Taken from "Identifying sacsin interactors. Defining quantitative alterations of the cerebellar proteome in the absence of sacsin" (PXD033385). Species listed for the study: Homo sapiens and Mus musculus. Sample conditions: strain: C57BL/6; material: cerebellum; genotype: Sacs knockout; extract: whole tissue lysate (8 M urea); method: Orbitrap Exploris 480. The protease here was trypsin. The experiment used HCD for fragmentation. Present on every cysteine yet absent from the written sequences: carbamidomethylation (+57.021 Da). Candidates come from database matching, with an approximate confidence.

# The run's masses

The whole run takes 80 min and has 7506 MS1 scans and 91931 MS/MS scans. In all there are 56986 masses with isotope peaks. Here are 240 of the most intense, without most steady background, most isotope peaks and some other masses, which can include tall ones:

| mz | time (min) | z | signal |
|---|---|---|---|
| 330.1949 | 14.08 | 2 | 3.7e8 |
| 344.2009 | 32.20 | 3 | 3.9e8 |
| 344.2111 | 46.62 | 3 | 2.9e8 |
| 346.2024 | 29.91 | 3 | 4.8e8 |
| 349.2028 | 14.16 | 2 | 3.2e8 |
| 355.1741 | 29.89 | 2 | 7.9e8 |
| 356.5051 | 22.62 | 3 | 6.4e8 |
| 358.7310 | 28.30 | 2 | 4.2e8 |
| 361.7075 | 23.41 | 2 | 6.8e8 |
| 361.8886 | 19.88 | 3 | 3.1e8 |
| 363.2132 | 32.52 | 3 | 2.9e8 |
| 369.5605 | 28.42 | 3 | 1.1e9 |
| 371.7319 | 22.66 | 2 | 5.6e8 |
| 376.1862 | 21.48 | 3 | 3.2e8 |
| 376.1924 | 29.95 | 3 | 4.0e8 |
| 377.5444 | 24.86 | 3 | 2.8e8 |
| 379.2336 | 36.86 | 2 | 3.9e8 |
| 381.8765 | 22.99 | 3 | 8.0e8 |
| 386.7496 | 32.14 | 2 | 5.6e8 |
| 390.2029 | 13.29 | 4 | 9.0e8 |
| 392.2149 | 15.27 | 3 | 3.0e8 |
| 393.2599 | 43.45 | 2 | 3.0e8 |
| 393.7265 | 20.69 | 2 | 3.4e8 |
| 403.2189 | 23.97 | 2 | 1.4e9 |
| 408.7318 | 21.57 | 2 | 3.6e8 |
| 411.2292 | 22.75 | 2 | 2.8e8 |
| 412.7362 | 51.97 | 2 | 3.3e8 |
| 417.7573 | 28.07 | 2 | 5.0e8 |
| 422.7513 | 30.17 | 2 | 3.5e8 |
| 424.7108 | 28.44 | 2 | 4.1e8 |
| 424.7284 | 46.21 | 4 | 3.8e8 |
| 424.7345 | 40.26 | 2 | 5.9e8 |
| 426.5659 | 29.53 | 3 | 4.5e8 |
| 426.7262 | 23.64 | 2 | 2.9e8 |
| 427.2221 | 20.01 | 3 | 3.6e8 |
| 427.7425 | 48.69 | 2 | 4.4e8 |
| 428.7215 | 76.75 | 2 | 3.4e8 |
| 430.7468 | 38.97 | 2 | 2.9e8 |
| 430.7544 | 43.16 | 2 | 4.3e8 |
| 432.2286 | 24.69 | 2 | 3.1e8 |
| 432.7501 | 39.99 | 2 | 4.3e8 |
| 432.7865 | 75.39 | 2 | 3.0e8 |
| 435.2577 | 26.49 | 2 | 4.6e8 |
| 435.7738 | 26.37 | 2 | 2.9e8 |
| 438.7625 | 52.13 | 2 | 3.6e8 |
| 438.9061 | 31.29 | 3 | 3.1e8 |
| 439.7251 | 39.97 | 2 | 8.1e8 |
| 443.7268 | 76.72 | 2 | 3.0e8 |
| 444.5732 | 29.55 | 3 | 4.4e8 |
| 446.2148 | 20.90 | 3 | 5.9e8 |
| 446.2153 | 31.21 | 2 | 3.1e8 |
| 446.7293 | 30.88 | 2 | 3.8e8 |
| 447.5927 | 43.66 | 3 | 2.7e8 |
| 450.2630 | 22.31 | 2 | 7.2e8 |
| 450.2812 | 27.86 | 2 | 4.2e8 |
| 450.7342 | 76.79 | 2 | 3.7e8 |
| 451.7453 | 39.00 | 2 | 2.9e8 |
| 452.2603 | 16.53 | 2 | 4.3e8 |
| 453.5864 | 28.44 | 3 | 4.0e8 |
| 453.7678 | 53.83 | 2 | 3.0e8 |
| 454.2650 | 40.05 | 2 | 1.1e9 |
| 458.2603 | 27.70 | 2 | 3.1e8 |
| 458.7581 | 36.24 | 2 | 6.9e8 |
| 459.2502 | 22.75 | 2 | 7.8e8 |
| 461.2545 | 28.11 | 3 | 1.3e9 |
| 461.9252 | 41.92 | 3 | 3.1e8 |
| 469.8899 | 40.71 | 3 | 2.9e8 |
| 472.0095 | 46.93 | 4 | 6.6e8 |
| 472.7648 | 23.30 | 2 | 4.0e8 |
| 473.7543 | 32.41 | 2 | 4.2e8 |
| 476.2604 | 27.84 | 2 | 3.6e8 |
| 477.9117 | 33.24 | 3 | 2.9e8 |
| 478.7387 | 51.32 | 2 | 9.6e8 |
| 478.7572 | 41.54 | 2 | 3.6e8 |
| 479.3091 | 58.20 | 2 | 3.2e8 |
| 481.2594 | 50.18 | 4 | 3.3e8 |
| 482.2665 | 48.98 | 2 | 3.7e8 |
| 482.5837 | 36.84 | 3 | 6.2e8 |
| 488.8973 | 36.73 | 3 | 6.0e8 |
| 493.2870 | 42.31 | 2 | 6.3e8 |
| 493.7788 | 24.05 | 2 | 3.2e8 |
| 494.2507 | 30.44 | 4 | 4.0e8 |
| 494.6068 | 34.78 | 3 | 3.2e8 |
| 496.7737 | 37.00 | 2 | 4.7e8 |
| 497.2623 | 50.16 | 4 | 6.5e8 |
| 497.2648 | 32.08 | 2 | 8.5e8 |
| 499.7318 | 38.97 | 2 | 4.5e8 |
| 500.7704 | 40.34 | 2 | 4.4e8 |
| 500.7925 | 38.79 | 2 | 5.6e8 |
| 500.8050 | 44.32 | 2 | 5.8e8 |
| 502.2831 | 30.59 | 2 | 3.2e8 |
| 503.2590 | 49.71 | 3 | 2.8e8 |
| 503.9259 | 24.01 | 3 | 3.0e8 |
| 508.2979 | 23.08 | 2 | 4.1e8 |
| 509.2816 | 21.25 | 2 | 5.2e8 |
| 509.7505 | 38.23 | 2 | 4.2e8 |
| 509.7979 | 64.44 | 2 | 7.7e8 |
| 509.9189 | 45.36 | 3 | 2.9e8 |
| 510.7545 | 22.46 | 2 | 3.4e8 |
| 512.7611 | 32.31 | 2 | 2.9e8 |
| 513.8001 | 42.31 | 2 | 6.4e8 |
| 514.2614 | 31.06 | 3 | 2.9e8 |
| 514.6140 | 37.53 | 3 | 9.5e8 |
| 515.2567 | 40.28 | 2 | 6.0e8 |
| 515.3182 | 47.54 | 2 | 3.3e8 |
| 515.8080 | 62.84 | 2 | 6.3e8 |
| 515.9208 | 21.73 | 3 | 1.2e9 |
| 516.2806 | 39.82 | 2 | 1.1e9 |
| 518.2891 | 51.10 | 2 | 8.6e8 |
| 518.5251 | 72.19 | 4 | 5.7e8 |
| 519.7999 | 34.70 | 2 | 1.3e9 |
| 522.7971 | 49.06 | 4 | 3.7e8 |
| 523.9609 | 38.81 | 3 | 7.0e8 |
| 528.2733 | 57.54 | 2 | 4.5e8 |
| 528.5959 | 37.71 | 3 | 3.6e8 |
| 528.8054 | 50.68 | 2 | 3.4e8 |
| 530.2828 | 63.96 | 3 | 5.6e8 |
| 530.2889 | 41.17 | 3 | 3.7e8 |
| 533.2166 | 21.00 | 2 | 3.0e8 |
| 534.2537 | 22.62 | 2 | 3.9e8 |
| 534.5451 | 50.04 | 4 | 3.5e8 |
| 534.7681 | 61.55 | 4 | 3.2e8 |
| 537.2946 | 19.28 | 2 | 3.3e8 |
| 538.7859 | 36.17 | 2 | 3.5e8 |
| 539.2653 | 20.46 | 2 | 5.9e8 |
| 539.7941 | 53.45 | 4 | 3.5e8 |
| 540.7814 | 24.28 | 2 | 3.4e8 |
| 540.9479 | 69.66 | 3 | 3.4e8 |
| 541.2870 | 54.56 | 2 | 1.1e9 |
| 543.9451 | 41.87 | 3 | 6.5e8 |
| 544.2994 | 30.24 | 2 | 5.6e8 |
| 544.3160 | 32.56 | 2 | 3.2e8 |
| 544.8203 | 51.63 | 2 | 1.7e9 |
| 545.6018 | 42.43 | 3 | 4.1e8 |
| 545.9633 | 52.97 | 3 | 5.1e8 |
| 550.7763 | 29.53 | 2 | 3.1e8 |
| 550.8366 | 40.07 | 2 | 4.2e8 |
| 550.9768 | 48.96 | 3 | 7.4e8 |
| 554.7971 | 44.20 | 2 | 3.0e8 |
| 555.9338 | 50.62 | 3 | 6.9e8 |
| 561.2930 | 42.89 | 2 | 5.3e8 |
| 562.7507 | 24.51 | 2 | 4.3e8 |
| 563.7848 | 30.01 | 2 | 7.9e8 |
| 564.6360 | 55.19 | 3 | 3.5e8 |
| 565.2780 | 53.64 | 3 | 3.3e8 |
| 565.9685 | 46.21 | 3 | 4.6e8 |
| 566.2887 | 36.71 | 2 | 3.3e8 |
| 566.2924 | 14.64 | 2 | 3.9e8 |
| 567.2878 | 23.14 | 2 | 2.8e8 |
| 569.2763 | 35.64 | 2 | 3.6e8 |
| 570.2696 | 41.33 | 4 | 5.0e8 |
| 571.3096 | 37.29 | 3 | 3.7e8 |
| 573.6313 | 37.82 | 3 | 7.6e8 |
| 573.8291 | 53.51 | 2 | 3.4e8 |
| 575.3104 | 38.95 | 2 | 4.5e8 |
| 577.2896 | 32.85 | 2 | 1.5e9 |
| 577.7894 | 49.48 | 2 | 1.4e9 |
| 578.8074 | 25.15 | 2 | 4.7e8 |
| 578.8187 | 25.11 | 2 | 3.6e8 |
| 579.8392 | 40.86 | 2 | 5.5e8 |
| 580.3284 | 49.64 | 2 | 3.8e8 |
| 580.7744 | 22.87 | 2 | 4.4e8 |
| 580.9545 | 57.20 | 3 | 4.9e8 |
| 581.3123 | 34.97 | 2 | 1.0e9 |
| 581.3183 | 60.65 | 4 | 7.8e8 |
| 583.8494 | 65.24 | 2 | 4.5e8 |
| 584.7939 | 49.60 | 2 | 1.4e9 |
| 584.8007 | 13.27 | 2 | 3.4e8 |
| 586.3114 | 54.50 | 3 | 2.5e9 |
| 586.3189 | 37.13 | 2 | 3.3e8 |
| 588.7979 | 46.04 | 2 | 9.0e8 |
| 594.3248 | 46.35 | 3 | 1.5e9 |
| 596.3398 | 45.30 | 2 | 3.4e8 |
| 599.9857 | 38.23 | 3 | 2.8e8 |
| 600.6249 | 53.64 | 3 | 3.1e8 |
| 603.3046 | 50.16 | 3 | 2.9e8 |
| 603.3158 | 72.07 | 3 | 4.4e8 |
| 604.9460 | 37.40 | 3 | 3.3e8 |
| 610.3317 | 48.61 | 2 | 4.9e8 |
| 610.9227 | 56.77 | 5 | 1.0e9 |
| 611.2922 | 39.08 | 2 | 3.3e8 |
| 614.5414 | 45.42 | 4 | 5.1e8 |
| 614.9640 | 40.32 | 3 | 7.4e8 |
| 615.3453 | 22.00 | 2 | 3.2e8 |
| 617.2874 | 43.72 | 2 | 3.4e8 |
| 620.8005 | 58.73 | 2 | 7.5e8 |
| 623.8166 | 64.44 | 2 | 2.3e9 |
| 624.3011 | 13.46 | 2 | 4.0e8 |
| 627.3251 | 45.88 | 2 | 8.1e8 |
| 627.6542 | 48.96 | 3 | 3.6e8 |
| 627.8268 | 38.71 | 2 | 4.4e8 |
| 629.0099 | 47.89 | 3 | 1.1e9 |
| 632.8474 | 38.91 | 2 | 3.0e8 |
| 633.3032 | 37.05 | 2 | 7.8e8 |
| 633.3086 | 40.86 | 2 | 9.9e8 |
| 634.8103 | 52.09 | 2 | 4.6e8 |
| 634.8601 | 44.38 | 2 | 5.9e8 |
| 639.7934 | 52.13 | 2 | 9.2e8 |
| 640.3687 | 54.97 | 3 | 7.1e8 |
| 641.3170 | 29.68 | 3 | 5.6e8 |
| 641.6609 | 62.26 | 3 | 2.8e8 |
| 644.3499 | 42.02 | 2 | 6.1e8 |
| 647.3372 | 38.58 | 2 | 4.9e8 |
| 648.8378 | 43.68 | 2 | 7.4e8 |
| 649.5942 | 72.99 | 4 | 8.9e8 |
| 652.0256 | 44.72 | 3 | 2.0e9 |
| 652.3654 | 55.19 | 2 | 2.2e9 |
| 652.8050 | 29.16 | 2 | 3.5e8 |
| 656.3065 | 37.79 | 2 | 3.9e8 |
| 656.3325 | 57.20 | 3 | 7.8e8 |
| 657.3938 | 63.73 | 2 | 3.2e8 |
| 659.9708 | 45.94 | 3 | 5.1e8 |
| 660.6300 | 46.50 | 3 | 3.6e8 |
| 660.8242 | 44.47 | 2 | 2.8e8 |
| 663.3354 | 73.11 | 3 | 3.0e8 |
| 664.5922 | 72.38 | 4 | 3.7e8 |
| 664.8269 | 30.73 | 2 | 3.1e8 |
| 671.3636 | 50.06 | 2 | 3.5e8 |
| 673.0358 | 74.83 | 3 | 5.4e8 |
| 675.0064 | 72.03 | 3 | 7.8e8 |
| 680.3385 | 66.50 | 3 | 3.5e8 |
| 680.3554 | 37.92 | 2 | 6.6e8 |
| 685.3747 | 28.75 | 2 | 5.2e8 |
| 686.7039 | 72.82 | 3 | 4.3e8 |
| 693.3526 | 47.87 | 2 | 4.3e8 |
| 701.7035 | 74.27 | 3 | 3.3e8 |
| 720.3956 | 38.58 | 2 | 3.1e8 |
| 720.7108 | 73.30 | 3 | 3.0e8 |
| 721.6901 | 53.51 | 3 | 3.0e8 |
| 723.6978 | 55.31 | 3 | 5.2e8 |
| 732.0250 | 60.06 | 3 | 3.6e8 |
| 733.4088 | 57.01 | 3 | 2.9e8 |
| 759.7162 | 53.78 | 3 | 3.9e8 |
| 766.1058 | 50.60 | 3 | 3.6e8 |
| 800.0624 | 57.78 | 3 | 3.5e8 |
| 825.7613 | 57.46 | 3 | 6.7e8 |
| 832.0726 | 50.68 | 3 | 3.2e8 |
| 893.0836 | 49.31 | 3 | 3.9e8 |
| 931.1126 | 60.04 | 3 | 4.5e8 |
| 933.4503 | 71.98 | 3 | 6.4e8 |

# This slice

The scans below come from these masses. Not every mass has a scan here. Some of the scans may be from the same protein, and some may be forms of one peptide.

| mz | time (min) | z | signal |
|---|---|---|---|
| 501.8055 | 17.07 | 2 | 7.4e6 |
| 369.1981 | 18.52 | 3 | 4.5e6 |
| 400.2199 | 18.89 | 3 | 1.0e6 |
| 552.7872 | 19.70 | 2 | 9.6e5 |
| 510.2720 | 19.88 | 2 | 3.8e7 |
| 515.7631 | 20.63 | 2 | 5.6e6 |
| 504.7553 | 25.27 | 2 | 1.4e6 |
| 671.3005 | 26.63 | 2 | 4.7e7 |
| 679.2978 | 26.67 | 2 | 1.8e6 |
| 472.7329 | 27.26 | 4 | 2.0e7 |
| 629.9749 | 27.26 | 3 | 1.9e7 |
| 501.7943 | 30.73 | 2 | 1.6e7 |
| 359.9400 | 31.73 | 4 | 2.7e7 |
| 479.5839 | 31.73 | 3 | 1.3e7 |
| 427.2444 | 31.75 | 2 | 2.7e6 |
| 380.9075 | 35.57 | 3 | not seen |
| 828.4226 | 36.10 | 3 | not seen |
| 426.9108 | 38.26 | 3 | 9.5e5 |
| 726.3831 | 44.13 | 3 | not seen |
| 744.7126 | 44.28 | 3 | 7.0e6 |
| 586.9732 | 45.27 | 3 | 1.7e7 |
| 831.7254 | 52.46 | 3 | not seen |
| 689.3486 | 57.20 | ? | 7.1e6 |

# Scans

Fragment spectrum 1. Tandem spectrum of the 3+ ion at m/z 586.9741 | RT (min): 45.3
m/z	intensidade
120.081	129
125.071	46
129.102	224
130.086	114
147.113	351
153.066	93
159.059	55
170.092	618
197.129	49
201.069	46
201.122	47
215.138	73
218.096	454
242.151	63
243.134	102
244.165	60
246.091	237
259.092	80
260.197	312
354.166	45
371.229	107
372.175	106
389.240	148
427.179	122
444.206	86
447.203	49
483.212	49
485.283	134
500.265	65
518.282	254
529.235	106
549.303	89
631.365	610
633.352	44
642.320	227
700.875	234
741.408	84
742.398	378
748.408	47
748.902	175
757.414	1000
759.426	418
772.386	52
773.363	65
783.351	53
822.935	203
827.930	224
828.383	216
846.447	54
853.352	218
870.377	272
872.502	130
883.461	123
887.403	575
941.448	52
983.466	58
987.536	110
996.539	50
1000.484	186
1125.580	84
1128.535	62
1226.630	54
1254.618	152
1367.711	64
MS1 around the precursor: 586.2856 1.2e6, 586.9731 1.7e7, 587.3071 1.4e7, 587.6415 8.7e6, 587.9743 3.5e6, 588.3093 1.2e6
Ions assigned:
y1 +K 147.113
y2 +L 260.197
y3 +E 389.240
y4 +E 518.282
y5 +L 631.365
y6 +Q 759.426
y7 +L 872.502
y8 +D 987.536
y11 2+ +REQ 700.875
y12 2+ +I 757.414
y13 2+ +M 822.935
b2 +NM 246.091
b7 887.403
b7 2+ 444.206
b8 +L 1000.484
y1-H2O 129.102
y1-NH3 130.086
y3-H2O 371.229
y6-H2O 741.408
y6-NH3 742.398
y10-H2O 1226.630
y12-H2O 2+ 748.408
y12-NH3 2+ 748.902
b7-NH3 870.377
b8-NH3 983.466
a2 218.096
LE-CO internal 215.138
LQ internal 242.151
LE internal 243.134
EE internal 259.092
LEE-H2O internal 354.166
LEE internal 372.175
REQD internal 529.235
Top hit: NMIREQDLQLEELK (prob. 0.99)
Protein: General vesicular transport factor p115 (Uso1, Q9Z1Z0)

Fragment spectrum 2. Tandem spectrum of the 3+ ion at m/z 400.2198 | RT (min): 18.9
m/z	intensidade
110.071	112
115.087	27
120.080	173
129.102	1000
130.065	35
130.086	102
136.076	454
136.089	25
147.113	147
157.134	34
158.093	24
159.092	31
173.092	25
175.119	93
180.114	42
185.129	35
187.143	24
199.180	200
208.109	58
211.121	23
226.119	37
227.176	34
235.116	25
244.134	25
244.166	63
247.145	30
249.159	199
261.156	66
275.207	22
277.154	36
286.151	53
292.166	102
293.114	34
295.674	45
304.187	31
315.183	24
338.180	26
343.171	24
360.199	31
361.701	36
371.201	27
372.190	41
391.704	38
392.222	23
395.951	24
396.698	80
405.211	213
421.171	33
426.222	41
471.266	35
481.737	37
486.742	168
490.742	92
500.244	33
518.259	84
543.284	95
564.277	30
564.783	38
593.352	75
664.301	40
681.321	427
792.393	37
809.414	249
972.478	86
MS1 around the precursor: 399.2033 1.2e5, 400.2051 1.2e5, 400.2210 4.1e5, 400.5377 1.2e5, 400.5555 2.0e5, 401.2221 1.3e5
Ions assigned:
y1 +K 147.113
y2 +N 261.156
y4 +EQ 518.259
y5 +Y 681.321
y6 +K 809.414
y6 2+ 405.211
y7 +Y 972.478
y7 2+ 486.742
y8 2+ +L 543.284
b2 +IL 227.176
y1-H2O 129.102
y1-NH3 130.086
y3-H2O 371.201
y3-NH3 372.190
y4-H2O 500.244
y6-NH3 792.393
y6-NH3 2+ 396.698
a2 199.180
LY-CO internal 249.159
LY internal 277.154
YK internal 292.166
YE internal 293.114
YEQ internal 421.171
Imm-Y 136.076
Top hit: ILYKYEQNK (prob. 0.99)
Protein: Guanine nucleotide-binding protein subunit alpha-11 (Gna11, P21278)

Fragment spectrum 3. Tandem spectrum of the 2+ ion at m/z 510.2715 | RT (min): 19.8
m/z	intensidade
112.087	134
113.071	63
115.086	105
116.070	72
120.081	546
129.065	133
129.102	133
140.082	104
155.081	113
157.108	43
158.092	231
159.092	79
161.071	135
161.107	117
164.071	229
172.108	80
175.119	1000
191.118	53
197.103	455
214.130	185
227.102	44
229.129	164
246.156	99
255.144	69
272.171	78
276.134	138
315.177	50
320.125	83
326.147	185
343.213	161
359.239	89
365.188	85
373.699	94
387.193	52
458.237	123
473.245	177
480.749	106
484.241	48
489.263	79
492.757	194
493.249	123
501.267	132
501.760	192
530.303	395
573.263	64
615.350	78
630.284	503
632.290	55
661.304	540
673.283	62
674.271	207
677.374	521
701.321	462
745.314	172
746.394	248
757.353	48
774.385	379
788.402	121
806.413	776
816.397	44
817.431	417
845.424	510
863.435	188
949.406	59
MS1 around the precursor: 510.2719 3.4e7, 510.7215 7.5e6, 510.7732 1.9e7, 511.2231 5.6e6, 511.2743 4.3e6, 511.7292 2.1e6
Ions assigned:
y1 +R 175.119
y2 +A 246.156
y3 +L 359.239
y5 +GN 530.303
y6 +F 677.374
y7 +E 806.413
b2 +GR 214.130
b6 661.304
b7 +L 774.385
b8 +A 845.424
y1-H2O 157.108
y1-NH3 158.092
y2-NH3 229.129
y7-H2O 788.402
y8-NH3 2+ 473.245
b2-NH3 197.103
b3-NH3 326.147
a3 315.177
a7 746.394
a8 817.431
parent-H2O 2+ 501.267
parent-NH3 2+ 501.760
Imm-R-NH3 112.087
Imm-F 120.081
Top hit: GREFGNLAR (prob. 0.99)
Protein: Cytochrome b-c1 complex subunit 8 (Uqcrq, Q9CQ69)

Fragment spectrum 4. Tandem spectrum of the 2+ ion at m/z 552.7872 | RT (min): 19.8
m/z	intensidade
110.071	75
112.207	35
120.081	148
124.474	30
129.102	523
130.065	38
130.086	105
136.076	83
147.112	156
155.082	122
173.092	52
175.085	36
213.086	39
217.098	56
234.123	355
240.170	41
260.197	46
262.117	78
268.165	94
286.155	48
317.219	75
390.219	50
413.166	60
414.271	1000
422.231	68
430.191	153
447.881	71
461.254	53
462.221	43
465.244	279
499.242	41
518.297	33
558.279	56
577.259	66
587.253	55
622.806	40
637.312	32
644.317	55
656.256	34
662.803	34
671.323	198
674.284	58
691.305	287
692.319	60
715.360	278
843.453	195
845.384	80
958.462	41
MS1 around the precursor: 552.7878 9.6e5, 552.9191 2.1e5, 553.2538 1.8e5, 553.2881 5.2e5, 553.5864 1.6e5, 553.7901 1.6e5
Ions assigned:
y1 +K 147.112
y2 +I 260.197
y3 +G 317.219
y4 +P 414.271
y6 +DD 644.317
y7 +A 715.360
y8 +K 843.453
y8 2+ 422.231
b2 +NF 262.117
b3 +K 390.219
b4 +A 461.254
b6 +DD 691.305
b8 +PG 845.384
b9 +I 958.462
y1-H2O 129.102
y1-NH3 130.086
b6-NH3 674.284
a2 234.123
PG internal 155.082
DP internal 213.086
PGI internal 268.165
KADD internal 430.191
Imm-F 120.081
Top hit: NFKADDPGIK (prob. 0.99)
Protein: Clavesin-1 (Clvs1, Q9D4C9)

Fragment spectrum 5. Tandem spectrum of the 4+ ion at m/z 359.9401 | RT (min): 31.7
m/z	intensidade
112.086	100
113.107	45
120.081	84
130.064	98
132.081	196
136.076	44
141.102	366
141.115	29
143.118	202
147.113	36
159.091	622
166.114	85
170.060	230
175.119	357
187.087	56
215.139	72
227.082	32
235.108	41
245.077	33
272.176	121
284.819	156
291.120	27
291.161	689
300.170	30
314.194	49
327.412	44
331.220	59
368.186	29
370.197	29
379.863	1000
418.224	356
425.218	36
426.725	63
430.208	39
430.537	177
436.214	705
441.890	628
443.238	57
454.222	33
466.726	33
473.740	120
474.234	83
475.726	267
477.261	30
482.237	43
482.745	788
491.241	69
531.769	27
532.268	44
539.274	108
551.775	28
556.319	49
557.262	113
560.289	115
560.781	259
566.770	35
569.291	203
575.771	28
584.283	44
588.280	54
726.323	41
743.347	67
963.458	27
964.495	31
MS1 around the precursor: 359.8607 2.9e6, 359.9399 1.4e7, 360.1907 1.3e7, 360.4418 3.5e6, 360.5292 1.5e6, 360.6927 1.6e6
Ions assigned:
y1 +R 175.119
y2 +R 331.220
y2 2+ 166.114
y4 2+ +SY 291.161
y6 2+ +RD 426.725
y6 3+ 284.819
y9 2+ +GID 569.291
y9 3+ 379.863
y10 3+ +W 441.890
b2 +LW 300.170
y2-NH3 314.194
y3-NH3 477.261
y7-NH3 2+ 475.726
y8-NH3 2+ 532.268
y9-H2O 2+ 560.289
y9-NH3 2+ 560.781
a2 272.176
Imm-R-NH3 112.086
Imm-Y 136.076
Imm-W 159.091
Top hit: LWGIDRDSYRR (prob. 0.98)
Protein: cAMP-dependent protein kinase type I-beta regulatory subunit (Prkar1b, P12849) (or a close relative)

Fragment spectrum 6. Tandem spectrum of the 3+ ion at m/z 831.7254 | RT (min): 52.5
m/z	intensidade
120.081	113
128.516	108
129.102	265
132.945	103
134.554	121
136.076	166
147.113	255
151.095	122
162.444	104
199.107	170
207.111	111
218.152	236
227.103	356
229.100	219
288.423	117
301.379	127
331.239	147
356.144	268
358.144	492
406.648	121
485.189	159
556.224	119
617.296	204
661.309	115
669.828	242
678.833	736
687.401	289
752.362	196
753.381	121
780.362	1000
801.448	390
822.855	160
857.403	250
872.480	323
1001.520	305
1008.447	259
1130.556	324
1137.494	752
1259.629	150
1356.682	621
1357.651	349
Ions assigned:
y1 +K 147.113
y2 +A 218.152
y3 +L 331.239
y7 687.401
y8 +N 801.448
y9 +A 872.480
y10 +E 1001.520
y11 +E 1130.556
y12 +E 1259.629
y13 +P 1356.682
y13 2+ 678.833
y16 2+ +PME 857.403
b5 617.296
b6 +Y 780.362
b8 +PM 1008.447
b9 +E 1137.494
y1-H2O 129.102
y13-H2O 2+ 669.828
b3-NH3 358.144
a6 752.362
EP-CO internal 199.107
EP internal 227.103
PM internal 229.100
EPE internal 356.144
EPEE internal 485.189
PEEEA internal 556.224
Imm-Y 136.076
Top hit: KMDELYPMEPEEEANGGEILAK (prob. 0.99)
Protein: Proenkephalin-A (Penk, P22005)

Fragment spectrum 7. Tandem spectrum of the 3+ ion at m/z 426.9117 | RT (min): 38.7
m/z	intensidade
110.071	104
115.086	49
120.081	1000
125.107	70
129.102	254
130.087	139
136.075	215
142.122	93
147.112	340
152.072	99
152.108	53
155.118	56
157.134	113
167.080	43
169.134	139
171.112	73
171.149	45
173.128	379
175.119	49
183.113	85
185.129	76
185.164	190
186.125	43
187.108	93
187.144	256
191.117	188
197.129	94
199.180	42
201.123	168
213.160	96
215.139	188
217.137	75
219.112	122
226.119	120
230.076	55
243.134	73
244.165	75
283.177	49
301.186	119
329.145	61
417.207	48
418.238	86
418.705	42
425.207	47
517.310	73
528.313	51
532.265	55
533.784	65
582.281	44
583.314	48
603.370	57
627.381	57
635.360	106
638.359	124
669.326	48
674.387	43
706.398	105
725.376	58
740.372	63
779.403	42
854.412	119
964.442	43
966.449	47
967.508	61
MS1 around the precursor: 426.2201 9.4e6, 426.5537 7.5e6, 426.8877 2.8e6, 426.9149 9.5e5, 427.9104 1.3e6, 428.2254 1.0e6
Ions assigned:
y1 +K 147.112
y2 2+ +R 152.108
y4 2+ +YV 283.177
y5 +C 725.376
y6 +E 854.412
y7 +L 967.508
y8 2+ +V 533.784
y9 2+ +V 583.314
b2 +LV 213.160
y1-H2O 129.102
y1-NH3 130.087
y6-H2O 2+ 418.705
a2 185.164
Imm-Y 136.075
Top hit: LVVLECYVRK (prob. 0.99)
Protein: Sprouty-related, EVH1 domain-containing protein 2 (Spred2, Q924S7)

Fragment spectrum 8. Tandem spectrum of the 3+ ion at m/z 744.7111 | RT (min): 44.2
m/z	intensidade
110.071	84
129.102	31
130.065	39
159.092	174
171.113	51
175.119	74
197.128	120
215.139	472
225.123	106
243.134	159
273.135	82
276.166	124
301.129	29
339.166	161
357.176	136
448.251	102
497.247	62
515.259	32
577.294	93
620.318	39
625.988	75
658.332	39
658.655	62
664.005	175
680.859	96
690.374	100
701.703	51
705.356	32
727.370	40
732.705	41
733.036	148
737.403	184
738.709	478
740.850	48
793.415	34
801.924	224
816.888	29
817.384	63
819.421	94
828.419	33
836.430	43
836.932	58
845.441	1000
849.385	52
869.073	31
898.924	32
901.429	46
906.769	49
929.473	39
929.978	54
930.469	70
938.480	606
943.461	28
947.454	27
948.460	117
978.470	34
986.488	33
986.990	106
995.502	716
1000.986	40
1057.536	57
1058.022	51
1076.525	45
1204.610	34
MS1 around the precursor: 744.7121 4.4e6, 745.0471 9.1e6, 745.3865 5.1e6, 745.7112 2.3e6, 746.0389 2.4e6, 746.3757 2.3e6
Ions assigned:
y1 +R 175.119
y2 +T 276.166
y4 +TA 448.251
y5 +E 577.294
y6 +L 690.374
y7 +E 819.421
y8 +E 948.460
y9 +Q 1076.525
y10 +K 1204.610
y11 2+ +R 680.859
y12 2+ +L 737.403
y13 2+ +E 801.924
y14 2+ +S 845.441
y15 2+ +W 938.480
y15 3+ 625.988
y16 2+ +N 995.502
y16 3+ 664.005
b2 +EL 243.134
b3 +N 357.176
b13 2+ 828.419
b15 2+ +ET 943.461
y13-NH3 2+ 793.415
y14-H2O 2+ 836.430
y14-NH3 2+ 836.932
y15-H2O 2+ 929.473
y16-H2O 2+ 986.488
y16-NH3 2+ 986.990
b2-H2O 225.123
b3-H2O 339.166
a2 215.139
parent-H2O 3+ 738.709
NW-CO internal 273.135
NW internal 301.129
Imm-W 159.092
y15-H2O 2+ isotope 929.978
Top hit: ELNWSELRKQEELETATR (prob. 0.99)
Protein: Glycerol-3-phosphate dehydrogenase, mitochondrial (Gpd2, Q64521)

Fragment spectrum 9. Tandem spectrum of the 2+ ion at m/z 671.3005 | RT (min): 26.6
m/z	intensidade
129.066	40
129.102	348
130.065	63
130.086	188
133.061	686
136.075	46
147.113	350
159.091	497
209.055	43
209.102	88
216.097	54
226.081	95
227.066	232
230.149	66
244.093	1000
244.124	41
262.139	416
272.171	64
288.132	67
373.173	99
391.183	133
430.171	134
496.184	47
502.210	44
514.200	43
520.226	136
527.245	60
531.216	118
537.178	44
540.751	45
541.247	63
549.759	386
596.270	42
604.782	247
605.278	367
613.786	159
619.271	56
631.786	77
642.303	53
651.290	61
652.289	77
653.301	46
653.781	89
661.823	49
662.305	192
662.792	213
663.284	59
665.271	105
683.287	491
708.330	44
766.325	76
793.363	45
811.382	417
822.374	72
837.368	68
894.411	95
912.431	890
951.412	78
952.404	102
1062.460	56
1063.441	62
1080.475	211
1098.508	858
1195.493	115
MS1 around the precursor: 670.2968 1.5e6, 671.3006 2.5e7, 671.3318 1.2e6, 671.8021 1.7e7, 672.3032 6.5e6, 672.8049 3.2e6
Ions assigned:
y1 +K 147.113
y2 +D 262.139
y3 +E 391.183
y4 +E 520.226
y5 +Y 683.287
y6 +K 811.382
y7 +T 912.431
y8 +W 1098.508
y8 2+ 549.759
y9 2+ +Q 613.786
b2 +DQ 244.093
b3 +W 430.171
b4 +T 531.216
b6 +KY 822.374
b7 +E 951.412
b9 +ED 1195.493
y1-H2O 129.102
y1-NH3 130.086
y3-H2O 373.173
y4-H2O 502.210
y5-H2O 665.271
y7-H2O 894.411
y8-H2O 2+ 540.751
y8-NH3 2+ 541.247
y9-H2O 2+ 604.782
y9-NH3 2+ 605.278
b2-H2O 226.081
b2-NH3 227.066
b8-H2O 1062.460
b8-NH3 1063.441
a2 216.097
parent-NH3 2+ 662.792
TK internal 230.149
WT internal 288.132
YEED internal 537.178
Imm-Y 136.075
Imm-W 159.091
Top hit: DQWTKYEEDK (prob. 0.99)
Protein: Cytochrome b-c1 complex subunit 7 (Uqcrb, Q9D855)

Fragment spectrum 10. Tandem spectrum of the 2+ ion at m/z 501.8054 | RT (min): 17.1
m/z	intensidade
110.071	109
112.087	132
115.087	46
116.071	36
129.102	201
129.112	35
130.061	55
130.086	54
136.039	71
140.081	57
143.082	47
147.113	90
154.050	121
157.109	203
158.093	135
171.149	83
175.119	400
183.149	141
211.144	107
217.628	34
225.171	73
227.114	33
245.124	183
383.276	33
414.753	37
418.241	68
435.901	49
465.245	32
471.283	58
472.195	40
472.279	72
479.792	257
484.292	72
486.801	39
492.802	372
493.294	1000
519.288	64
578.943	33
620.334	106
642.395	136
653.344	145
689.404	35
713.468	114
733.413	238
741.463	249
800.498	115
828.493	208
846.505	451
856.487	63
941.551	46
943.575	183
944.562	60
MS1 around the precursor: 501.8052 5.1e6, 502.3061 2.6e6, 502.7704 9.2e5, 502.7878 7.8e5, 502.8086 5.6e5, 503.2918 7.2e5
Ions assigned:
y1 +R 175.119
y4 +GVS 418.241
y5 +T 519.288
y6 +T 620.334
y8 +LL 846.505
b3 +RLL 383.276
b6 +TTG 642.395
b7 +V 741.463
b8 +S 828.493
b8 2+ 414.753
y1-H2O 157.109
y1-NH3 158.093
y2-NH3 245.124
a1 129.112
a7 713.468
a8 800.498
parent-H2O 2+ 492.802
parent-NH3 2+ 493.294
Imm-R-NH3 112.087
Top hit: RLLTTGVSR (prob. 0.99)
Protein: Coronin-2B (Coro2b, Q8BH44)

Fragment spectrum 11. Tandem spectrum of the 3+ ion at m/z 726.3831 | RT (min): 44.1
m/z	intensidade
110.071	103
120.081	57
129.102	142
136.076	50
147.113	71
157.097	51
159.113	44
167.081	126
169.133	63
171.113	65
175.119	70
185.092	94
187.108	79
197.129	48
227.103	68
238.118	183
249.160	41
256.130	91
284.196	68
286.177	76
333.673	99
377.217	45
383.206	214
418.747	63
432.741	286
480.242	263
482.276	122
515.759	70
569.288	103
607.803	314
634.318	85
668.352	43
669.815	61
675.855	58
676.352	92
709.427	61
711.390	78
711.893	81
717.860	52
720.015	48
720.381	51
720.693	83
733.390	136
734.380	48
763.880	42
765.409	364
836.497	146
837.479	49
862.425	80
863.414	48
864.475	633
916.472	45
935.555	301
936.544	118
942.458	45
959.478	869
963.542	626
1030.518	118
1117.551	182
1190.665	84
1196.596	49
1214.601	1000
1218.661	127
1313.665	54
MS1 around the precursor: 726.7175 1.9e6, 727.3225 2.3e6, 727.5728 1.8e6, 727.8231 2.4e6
Ions assigned:
y1 +R 175.119
y3 +TT 377.217
y5 +QE 634.318
y6 +V 733.390
y7 +E 862.425
y8 +P 959.478
y8 2+ 480.242
y9 +A 1030.518
y9 2+ 515.759
y10 +S 1117.551
y11 +P 1214.601
y11 2+ 607.803
y12 +V 1313.665
b5 569.288
b6 2+ +P 333.673
b7 +V 765.409
b7 2+ 383.206
b8 +V 864.475
b8 2+ 432.741
b9 +V 963.542
b9 2+ 482.276
b12 +PSA 1218.661
y8-NH3 942.458
y11-H2O 1196.596
a12 1190.665
parent-H2O 3+ 720.381
PS-CO internal 157.097
PS-H2O internal 167.081
PV-CO internal 169.133
PS internal 185.092
PV internal 197.129
PE internal 227.103
PSA-H2O internal 238.118
PSA internal 256.130
Top hit: SRPPMPVVVPSAPEVQETTR (prob. 0.99)
Protein: Neogenin (Neo1, P97798)

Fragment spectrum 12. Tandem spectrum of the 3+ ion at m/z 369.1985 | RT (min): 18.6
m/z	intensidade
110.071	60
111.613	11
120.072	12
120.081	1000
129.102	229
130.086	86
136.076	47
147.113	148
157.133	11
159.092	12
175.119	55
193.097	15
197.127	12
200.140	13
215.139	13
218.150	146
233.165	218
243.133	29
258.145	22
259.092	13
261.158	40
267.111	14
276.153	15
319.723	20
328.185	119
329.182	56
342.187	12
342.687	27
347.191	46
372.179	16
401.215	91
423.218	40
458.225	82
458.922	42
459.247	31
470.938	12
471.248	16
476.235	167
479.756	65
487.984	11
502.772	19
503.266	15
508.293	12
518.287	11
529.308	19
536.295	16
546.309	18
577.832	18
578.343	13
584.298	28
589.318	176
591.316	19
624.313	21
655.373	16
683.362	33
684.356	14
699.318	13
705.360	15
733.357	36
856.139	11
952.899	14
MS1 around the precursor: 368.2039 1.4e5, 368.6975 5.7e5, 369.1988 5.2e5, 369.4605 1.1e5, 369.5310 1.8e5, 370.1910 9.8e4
Ions assigned:
y1 +K 147.113
y2 +E 276.153
y3 +F 423.218
y7 2+ 479.756
b2 +FL 261.158
b4 +RE 546.309
b5 +H 683.362
b5 2+ 342.187
y1-H2O 129.102
y1-NH3 130.086
y2-H2O 258.145
y7-NH3 2+ 471.248
a2 233.165
LREH internal 536.295
Imm-H 110.071
Imm-F 120.081
Top hit: FLREHFEK (prob. 0.98)
Protein: cAMP-dependent protein kinase type I-beta regulatory subunit (Prkar1b, P12849)

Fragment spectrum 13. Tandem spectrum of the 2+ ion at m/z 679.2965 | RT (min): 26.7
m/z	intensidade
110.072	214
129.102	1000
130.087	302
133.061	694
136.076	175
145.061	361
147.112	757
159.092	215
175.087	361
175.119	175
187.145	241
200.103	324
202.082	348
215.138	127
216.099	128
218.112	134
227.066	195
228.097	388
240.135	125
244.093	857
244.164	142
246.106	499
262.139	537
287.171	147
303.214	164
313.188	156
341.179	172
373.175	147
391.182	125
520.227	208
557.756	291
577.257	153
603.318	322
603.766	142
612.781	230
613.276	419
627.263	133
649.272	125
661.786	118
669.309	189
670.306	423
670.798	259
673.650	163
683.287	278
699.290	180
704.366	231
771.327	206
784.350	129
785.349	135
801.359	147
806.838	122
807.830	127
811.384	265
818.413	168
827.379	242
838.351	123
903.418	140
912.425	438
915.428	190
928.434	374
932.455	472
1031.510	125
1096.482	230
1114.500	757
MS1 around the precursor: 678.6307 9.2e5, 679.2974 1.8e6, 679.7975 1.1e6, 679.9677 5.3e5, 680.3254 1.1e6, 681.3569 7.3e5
Compared with scan 9, this peptide measures about 15.99 Da heavier. The peaks in common include scan 9's b2, y1, y2, y3, y4, y5, y6 and y7. Shifted by that mass, divided by the ion's charge: scan 9's y8 to 1114.500, y8 2+ to 557.756.
Ions assigned:
y1 +K 147.112
y2 +D 262.139
y3 +E 391.182
y4 +E 520.227
y5 +Y 683.287
y6 +K 811.384
y7 +T 912.425
y8 +W(ox) 1114.500
y8 2+ 557.756
b2 +DQ 244.093
y1-H2O 129.102
y1-NH3 130.087
y3-H2O 373.175
y8-H2O 1096.482
y9-H2O 2+ 612.781
y9-NH3 2+ 613.276
b2-NH3 227.066
a2 216.099
Imm-Y 136.076
Imm-W 159.092
Top hit: DQW(ox)TKYEEDK (prob. 0.75); else none of these (prob. 0.25)
Protein: Cytochrome b-c1 complex subunit 7 (Uqcrb, Q9D855), if the peptide is right

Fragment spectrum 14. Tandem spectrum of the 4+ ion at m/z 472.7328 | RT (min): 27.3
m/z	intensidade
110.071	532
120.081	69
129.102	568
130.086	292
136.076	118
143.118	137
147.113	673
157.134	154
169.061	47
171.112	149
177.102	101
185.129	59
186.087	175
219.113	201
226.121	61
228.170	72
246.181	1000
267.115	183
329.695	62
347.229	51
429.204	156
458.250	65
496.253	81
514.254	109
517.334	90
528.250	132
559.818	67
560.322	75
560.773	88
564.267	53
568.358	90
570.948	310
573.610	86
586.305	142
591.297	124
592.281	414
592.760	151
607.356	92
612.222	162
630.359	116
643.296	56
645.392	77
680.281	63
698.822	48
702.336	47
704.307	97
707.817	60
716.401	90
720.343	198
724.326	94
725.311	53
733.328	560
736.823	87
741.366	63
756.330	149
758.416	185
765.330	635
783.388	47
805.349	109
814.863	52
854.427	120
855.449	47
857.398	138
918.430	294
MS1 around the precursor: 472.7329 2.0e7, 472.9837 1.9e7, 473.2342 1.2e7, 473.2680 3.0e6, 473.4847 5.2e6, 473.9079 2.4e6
Ions assigned:
y1 +K 147.113
y2 +V 246.181
y5 +TED 591.297
y6 +E 720.343
y7 +H 857.398
y7 2+ 429.204
y15 3+ 592.281
b2 +LG 171.112
b8 918.430
y1-H2O 129.102
y1-NH3 130.086
y2-H2O 228.170
y6-H2O 702.336
a2 143.118
Imm-H 110.071
Top hit: LGLM(ox)RDDTLHETEDVK (prob. 0.99)
Protein: Cytochrome b-c1 complex subunit 7 (Uqcrb, Q9D855)

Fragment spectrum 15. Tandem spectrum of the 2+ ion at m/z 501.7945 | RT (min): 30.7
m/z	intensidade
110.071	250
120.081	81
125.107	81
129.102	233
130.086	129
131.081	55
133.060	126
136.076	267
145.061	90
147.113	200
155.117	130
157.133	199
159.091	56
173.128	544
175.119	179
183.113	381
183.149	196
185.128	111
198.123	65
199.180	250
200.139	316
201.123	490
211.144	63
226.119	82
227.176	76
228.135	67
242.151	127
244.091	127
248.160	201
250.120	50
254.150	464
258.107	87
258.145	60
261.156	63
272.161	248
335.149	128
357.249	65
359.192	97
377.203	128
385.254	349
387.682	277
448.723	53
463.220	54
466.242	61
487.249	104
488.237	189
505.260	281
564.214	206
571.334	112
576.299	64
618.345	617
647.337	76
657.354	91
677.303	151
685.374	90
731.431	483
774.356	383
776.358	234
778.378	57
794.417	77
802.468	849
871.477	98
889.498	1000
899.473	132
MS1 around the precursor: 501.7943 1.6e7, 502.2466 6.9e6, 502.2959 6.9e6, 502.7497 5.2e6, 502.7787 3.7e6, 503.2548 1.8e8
Ions assigned:
y1 +K 147.113
y2 +T 248.160
y3 +E 377.203
y4 +Q 505.260
y5 +L 618.345
y6 +L 731.431
y7 +A 802.468
y8 +S 889.498
b2 +LS 201.123
b3 +A 272.161
y1-H2O 129.102
y1-NH3 130.086
y3-H2O 359.192
y4-H2O 487.249
y4-NH3 488.237
b2-H2O 183.113
b3-H2O 254.150
a2 173.128
AL-CO internal 157.133
AL internal 185.128
LL-CO internal 199.180
LL internal 227.176
LQ internal 242.151
QE internal 258.107
Top hit: LSALLQETK (prob. 0.99)
Protein: General vesicular transport factor p115 (Uso1, Q9Z1Z0)

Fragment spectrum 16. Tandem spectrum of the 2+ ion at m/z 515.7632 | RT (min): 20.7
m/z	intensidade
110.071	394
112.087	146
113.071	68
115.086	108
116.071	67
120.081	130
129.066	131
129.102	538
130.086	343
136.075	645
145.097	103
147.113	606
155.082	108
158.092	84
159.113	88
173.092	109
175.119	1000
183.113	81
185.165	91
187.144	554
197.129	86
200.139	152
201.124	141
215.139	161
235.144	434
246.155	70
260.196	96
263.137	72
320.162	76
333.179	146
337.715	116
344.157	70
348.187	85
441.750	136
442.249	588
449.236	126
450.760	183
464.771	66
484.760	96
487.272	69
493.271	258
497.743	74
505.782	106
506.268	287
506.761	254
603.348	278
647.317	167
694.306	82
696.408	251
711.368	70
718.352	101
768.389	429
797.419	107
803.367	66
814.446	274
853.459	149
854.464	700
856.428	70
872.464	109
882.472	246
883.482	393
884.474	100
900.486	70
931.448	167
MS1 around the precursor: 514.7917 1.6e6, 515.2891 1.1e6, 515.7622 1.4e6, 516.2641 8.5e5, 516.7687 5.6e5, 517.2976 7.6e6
Ions assigned:
y1 +K 147.113
y3 +NS 348.187
y4 +T 449.236
y6 +YV 711.368
y7 +G 768.389
y8 +Y 931.448
b2 +VY 263.137
b3 +G 320.162
y1-H2O 129.102
y1-NH3 130.086
a2 235.144
parent-H2O 2+ 506.761
Imm-Y 136.075
Top hit: VYGYVTNSK (prob. 0.99)
Protein: Trafficking protein particle complex subunit 2-like protein (Trappc2l, Q9JME7)

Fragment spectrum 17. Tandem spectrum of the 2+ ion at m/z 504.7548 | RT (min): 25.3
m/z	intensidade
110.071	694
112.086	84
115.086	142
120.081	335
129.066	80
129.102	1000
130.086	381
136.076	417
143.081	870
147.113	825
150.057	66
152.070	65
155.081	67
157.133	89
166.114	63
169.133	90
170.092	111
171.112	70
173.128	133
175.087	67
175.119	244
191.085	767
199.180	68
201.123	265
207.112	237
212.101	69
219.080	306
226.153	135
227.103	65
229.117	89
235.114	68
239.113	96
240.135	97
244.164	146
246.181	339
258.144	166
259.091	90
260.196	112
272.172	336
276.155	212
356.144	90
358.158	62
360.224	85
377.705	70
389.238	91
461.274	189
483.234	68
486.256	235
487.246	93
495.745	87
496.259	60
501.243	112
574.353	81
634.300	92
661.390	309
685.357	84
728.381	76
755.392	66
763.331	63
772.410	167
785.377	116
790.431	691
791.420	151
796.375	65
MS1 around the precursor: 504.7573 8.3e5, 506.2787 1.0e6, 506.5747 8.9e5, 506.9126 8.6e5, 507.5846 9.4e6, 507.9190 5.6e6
Ions assigned:
y1 +K 147.113
y2 +V 246.181
y3 +N 360.224
y4 +T 461.274
y5 +I 574.353
y6 +S 661.390
y7 +E 790.431
b2 +SM 219.080
b7 763.331
y1-H2O 129.102
y1-NH3 130.086
y7-H2O 772.410
a2 191.085
parent-H2O 2+ 495.745
Top hit: SMESITNVK (prob. 0.99)
Protein: Zinc finger FYVE domain-containing protein (Zfyve9, A2A8R0)

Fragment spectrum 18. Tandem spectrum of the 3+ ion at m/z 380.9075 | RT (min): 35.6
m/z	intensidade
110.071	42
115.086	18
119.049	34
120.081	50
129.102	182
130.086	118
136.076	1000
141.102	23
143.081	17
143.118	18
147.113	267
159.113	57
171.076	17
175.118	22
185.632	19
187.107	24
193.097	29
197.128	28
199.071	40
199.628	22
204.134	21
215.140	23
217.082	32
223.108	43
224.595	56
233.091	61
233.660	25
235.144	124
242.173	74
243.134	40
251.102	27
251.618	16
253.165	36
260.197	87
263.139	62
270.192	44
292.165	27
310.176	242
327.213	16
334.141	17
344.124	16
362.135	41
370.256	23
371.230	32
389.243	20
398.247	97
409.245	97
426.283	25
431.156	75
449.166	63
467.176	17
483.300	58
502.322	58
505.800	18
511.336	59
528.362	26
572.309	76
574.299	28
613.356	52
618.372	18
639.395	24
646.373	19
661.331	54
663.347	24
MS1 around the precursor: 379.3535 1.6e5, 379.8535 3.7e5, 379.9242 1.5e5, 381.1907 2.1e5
Ions assigned:
y1 +K 147.113
y2 +L 260.197
y3 +E 389.243
y4 +L 502.322
b2 +IR 270.192
b3 +Q 398.247
b3 2+ 199.628
b4 +L 511.336
b5 +Q 639.395
y1-H2O 129.102
y1-NH3 130.086
y3-H2O 371.230
y5-NH3 613.356
y8-NH3 2+ 505.800
b2-NH3 253.165
a3 370.256
Top hit: IRQLQLELK (prob. 0.50); else LRQLQLELK (prob. 0.50)
Protein: Coronin-2B (Coro2b, Q8BH44)

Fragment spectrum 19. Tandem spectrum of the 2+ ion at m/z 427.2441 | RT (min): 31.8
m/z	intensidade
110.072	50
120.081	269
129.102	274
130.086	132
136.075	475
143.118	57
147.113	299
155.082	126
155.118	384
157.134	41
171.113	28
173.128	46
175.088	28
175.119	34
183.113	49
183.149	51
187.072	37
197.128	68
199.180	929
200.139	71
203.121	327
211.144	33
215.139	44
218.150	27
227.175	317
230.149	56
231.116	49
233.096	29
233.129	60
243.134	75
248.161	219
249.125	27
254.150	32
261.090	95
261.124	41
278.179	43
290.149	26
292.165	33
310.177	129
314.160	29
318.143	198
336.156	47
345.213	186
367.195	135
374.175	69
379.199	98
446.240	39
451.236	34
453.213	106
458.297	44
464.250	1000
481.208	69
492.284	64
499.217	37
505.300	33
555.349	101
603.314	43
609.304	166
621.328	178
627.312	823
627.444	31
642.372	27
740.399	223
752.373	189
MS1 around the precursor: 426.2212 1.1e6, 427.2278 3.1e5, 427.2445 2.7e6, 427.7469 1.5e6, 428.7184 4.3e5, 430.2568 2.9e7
Ions assigned:
y1 +K 147.113
y2 +Y 310.177
y3 +G 367.195
y4 +P 464.250
y5 +Y 627.312
y5 2+ 314.160
y6 +L 740.399
b2 +LL 227.175
y1-H2O 129.102
y1-NH3 130.086
y2-H2O 292.165
y4-H2O 446.240
a2 199.180
PG internal 155.082
YP-CO internal 233.129
YP internal 261.124
YPG internal 318.143
YPGY internal 481.208
Imm-Y 136.075
Top hit: LLYPGYK (prob. 0.99)
Protein: Rab3 GTPase-activating protein non-catalytic subunit (Rab3gap2, Q8BMG7)

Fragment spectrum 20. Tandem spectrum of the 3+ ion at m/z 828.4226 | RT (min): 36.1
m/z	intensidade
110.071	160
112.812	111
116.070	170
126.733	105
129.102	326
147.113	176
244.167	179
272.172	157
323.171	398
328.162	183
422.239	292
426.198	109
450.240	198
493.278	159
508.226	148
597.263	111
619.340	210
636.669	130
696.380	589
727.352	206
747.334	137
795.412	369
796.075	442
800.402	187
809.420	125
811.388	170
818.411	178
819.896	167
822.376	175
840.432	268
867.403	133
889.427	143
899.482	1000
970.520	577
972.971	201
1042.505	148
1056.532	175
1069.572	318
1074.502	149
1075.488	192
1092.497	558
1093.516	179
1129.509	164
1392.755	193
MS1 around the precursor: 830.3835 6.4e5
Ions assigned:
y1 +K 147.113
y2 +P 244.167
y9 899.482
y9 2+ 450.240
y10 +A 970.520
y11 +V 1069.572
y13 2+ +PA 619.340
y15 2+ +PG 696.380
b4 328.162
b9 867.403
b12 +GPA 1092.497
y1-H2O 129.102
b12-H2O 1074.502
b12-NH3 1075.488
GPAP internal 323.171
PGPAV internal 422.239
PQAE internal 426.198
PGPAVA internal 493.278
PQAENG internal 597.263
Top hit: QGAAPQAENGPAPGPAVAPSVATEAPK (prob. 0.90)
Protein: Spliceosome associated factor 3, U4/U6 recycling protein (Sart3, Q9JLI8)

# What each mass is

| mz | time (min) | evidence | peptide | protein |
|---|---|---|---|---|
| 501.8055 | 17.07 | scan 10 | RLLTTGVSR | Coro2b |
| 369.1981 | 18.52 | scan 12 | FLREHFEK | Prkar1b |
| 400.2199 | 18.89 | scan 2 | ILYKYEQNK | Gna11 |
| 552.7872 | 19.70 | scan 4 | NFKADDPGIK | Clvs1 |
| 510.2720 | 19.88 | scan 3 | GREFGNLAR | Uqcrq |
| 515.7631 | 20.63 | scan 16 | VYGYVTNSK | Trappc2l |
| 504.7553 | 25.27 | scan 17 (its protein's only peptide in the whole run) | SMESITNVK | Zfyve9 (rests on one peptide) |
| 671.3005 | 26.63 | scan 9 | DQWTKYEEDK | Uqcrb |
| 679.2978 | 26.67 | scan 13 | DQW(ox)TKYEEDK (uncertain) | Uqcrb, if the peptide is right |
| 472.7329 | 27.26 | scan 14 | LGLM(ox)RDDTLHETEDVK | Uqcrb |
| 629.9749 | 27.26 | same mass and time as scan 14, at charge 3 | LGLM(ox)RDDTLHETEDVK | Uqcrb |
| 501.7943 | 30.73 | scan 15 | LSALLQETK | Uso1 |
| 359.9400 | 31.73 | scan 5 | LWGIDRDSYRR | Prkar1b (or a close relative) |
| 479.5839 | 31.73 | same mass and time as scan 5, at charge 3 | LWGIDRDSYRR | Prkar1b (or a close relative) |
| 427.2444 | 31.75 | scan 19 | LLYPGYK | Rab3gap2 |
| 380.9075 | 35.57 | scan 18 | IRQLQLELK (I or L uncertain) | Coro2b |
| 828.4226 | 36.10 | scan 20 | QGAAPQAENGPAPGPAVAPSVATEAPK | Sart3 |
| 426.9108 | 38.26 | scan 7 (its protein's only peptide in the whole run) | LVVLECYVRK | Spred2 (rests on one peptide) |
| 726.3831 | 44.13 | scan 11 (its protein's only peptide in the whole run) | SRPPMPVVVPSAPEVQETTR | Neo1 (rests on one peptide) |
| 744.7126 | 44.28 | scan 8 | ELNWSELRKQEELETATR | Gpd2 |
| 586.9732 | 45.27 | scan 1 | NMIREQDLQLEELK | Uso1 |
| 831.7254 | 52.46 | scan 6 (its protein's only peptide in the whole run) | KMDELYPMEPEEEANGGEILAK | Penk (rests on one peptide) |
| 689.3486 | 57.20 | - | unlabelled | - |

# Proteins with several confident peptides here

- Scans 1 and 15: 2 peptides of General vesicular transport factor p115 (Uso1, Q9Z1Z0). These scans cover residues 657-670 and 850-858 of its 959 residues.
- Scans 5 and 12: 2 peptides of cAMP-dependent protein kinase type I-beta regulatory subunit (Prkar1b, P12849). These scans cover residues 49-56 and 223-233 of its 381 residues. 1 of the peptides could also come from a close relative.
- Scans 9 and 14: 2 peptides of Cytochrome b-c1 complex subunit 7 (Uqcrb, Q9D855). These scans cover residues 30-45 and 79-88 of its 111 residues. Scan 13 may belong here too.
- Scans 10 and 18: 2 peptides of Coronin-2B (Coro2b, Q8BH44). These scans cover residues 236-244 and 463-471 of its 480 residues.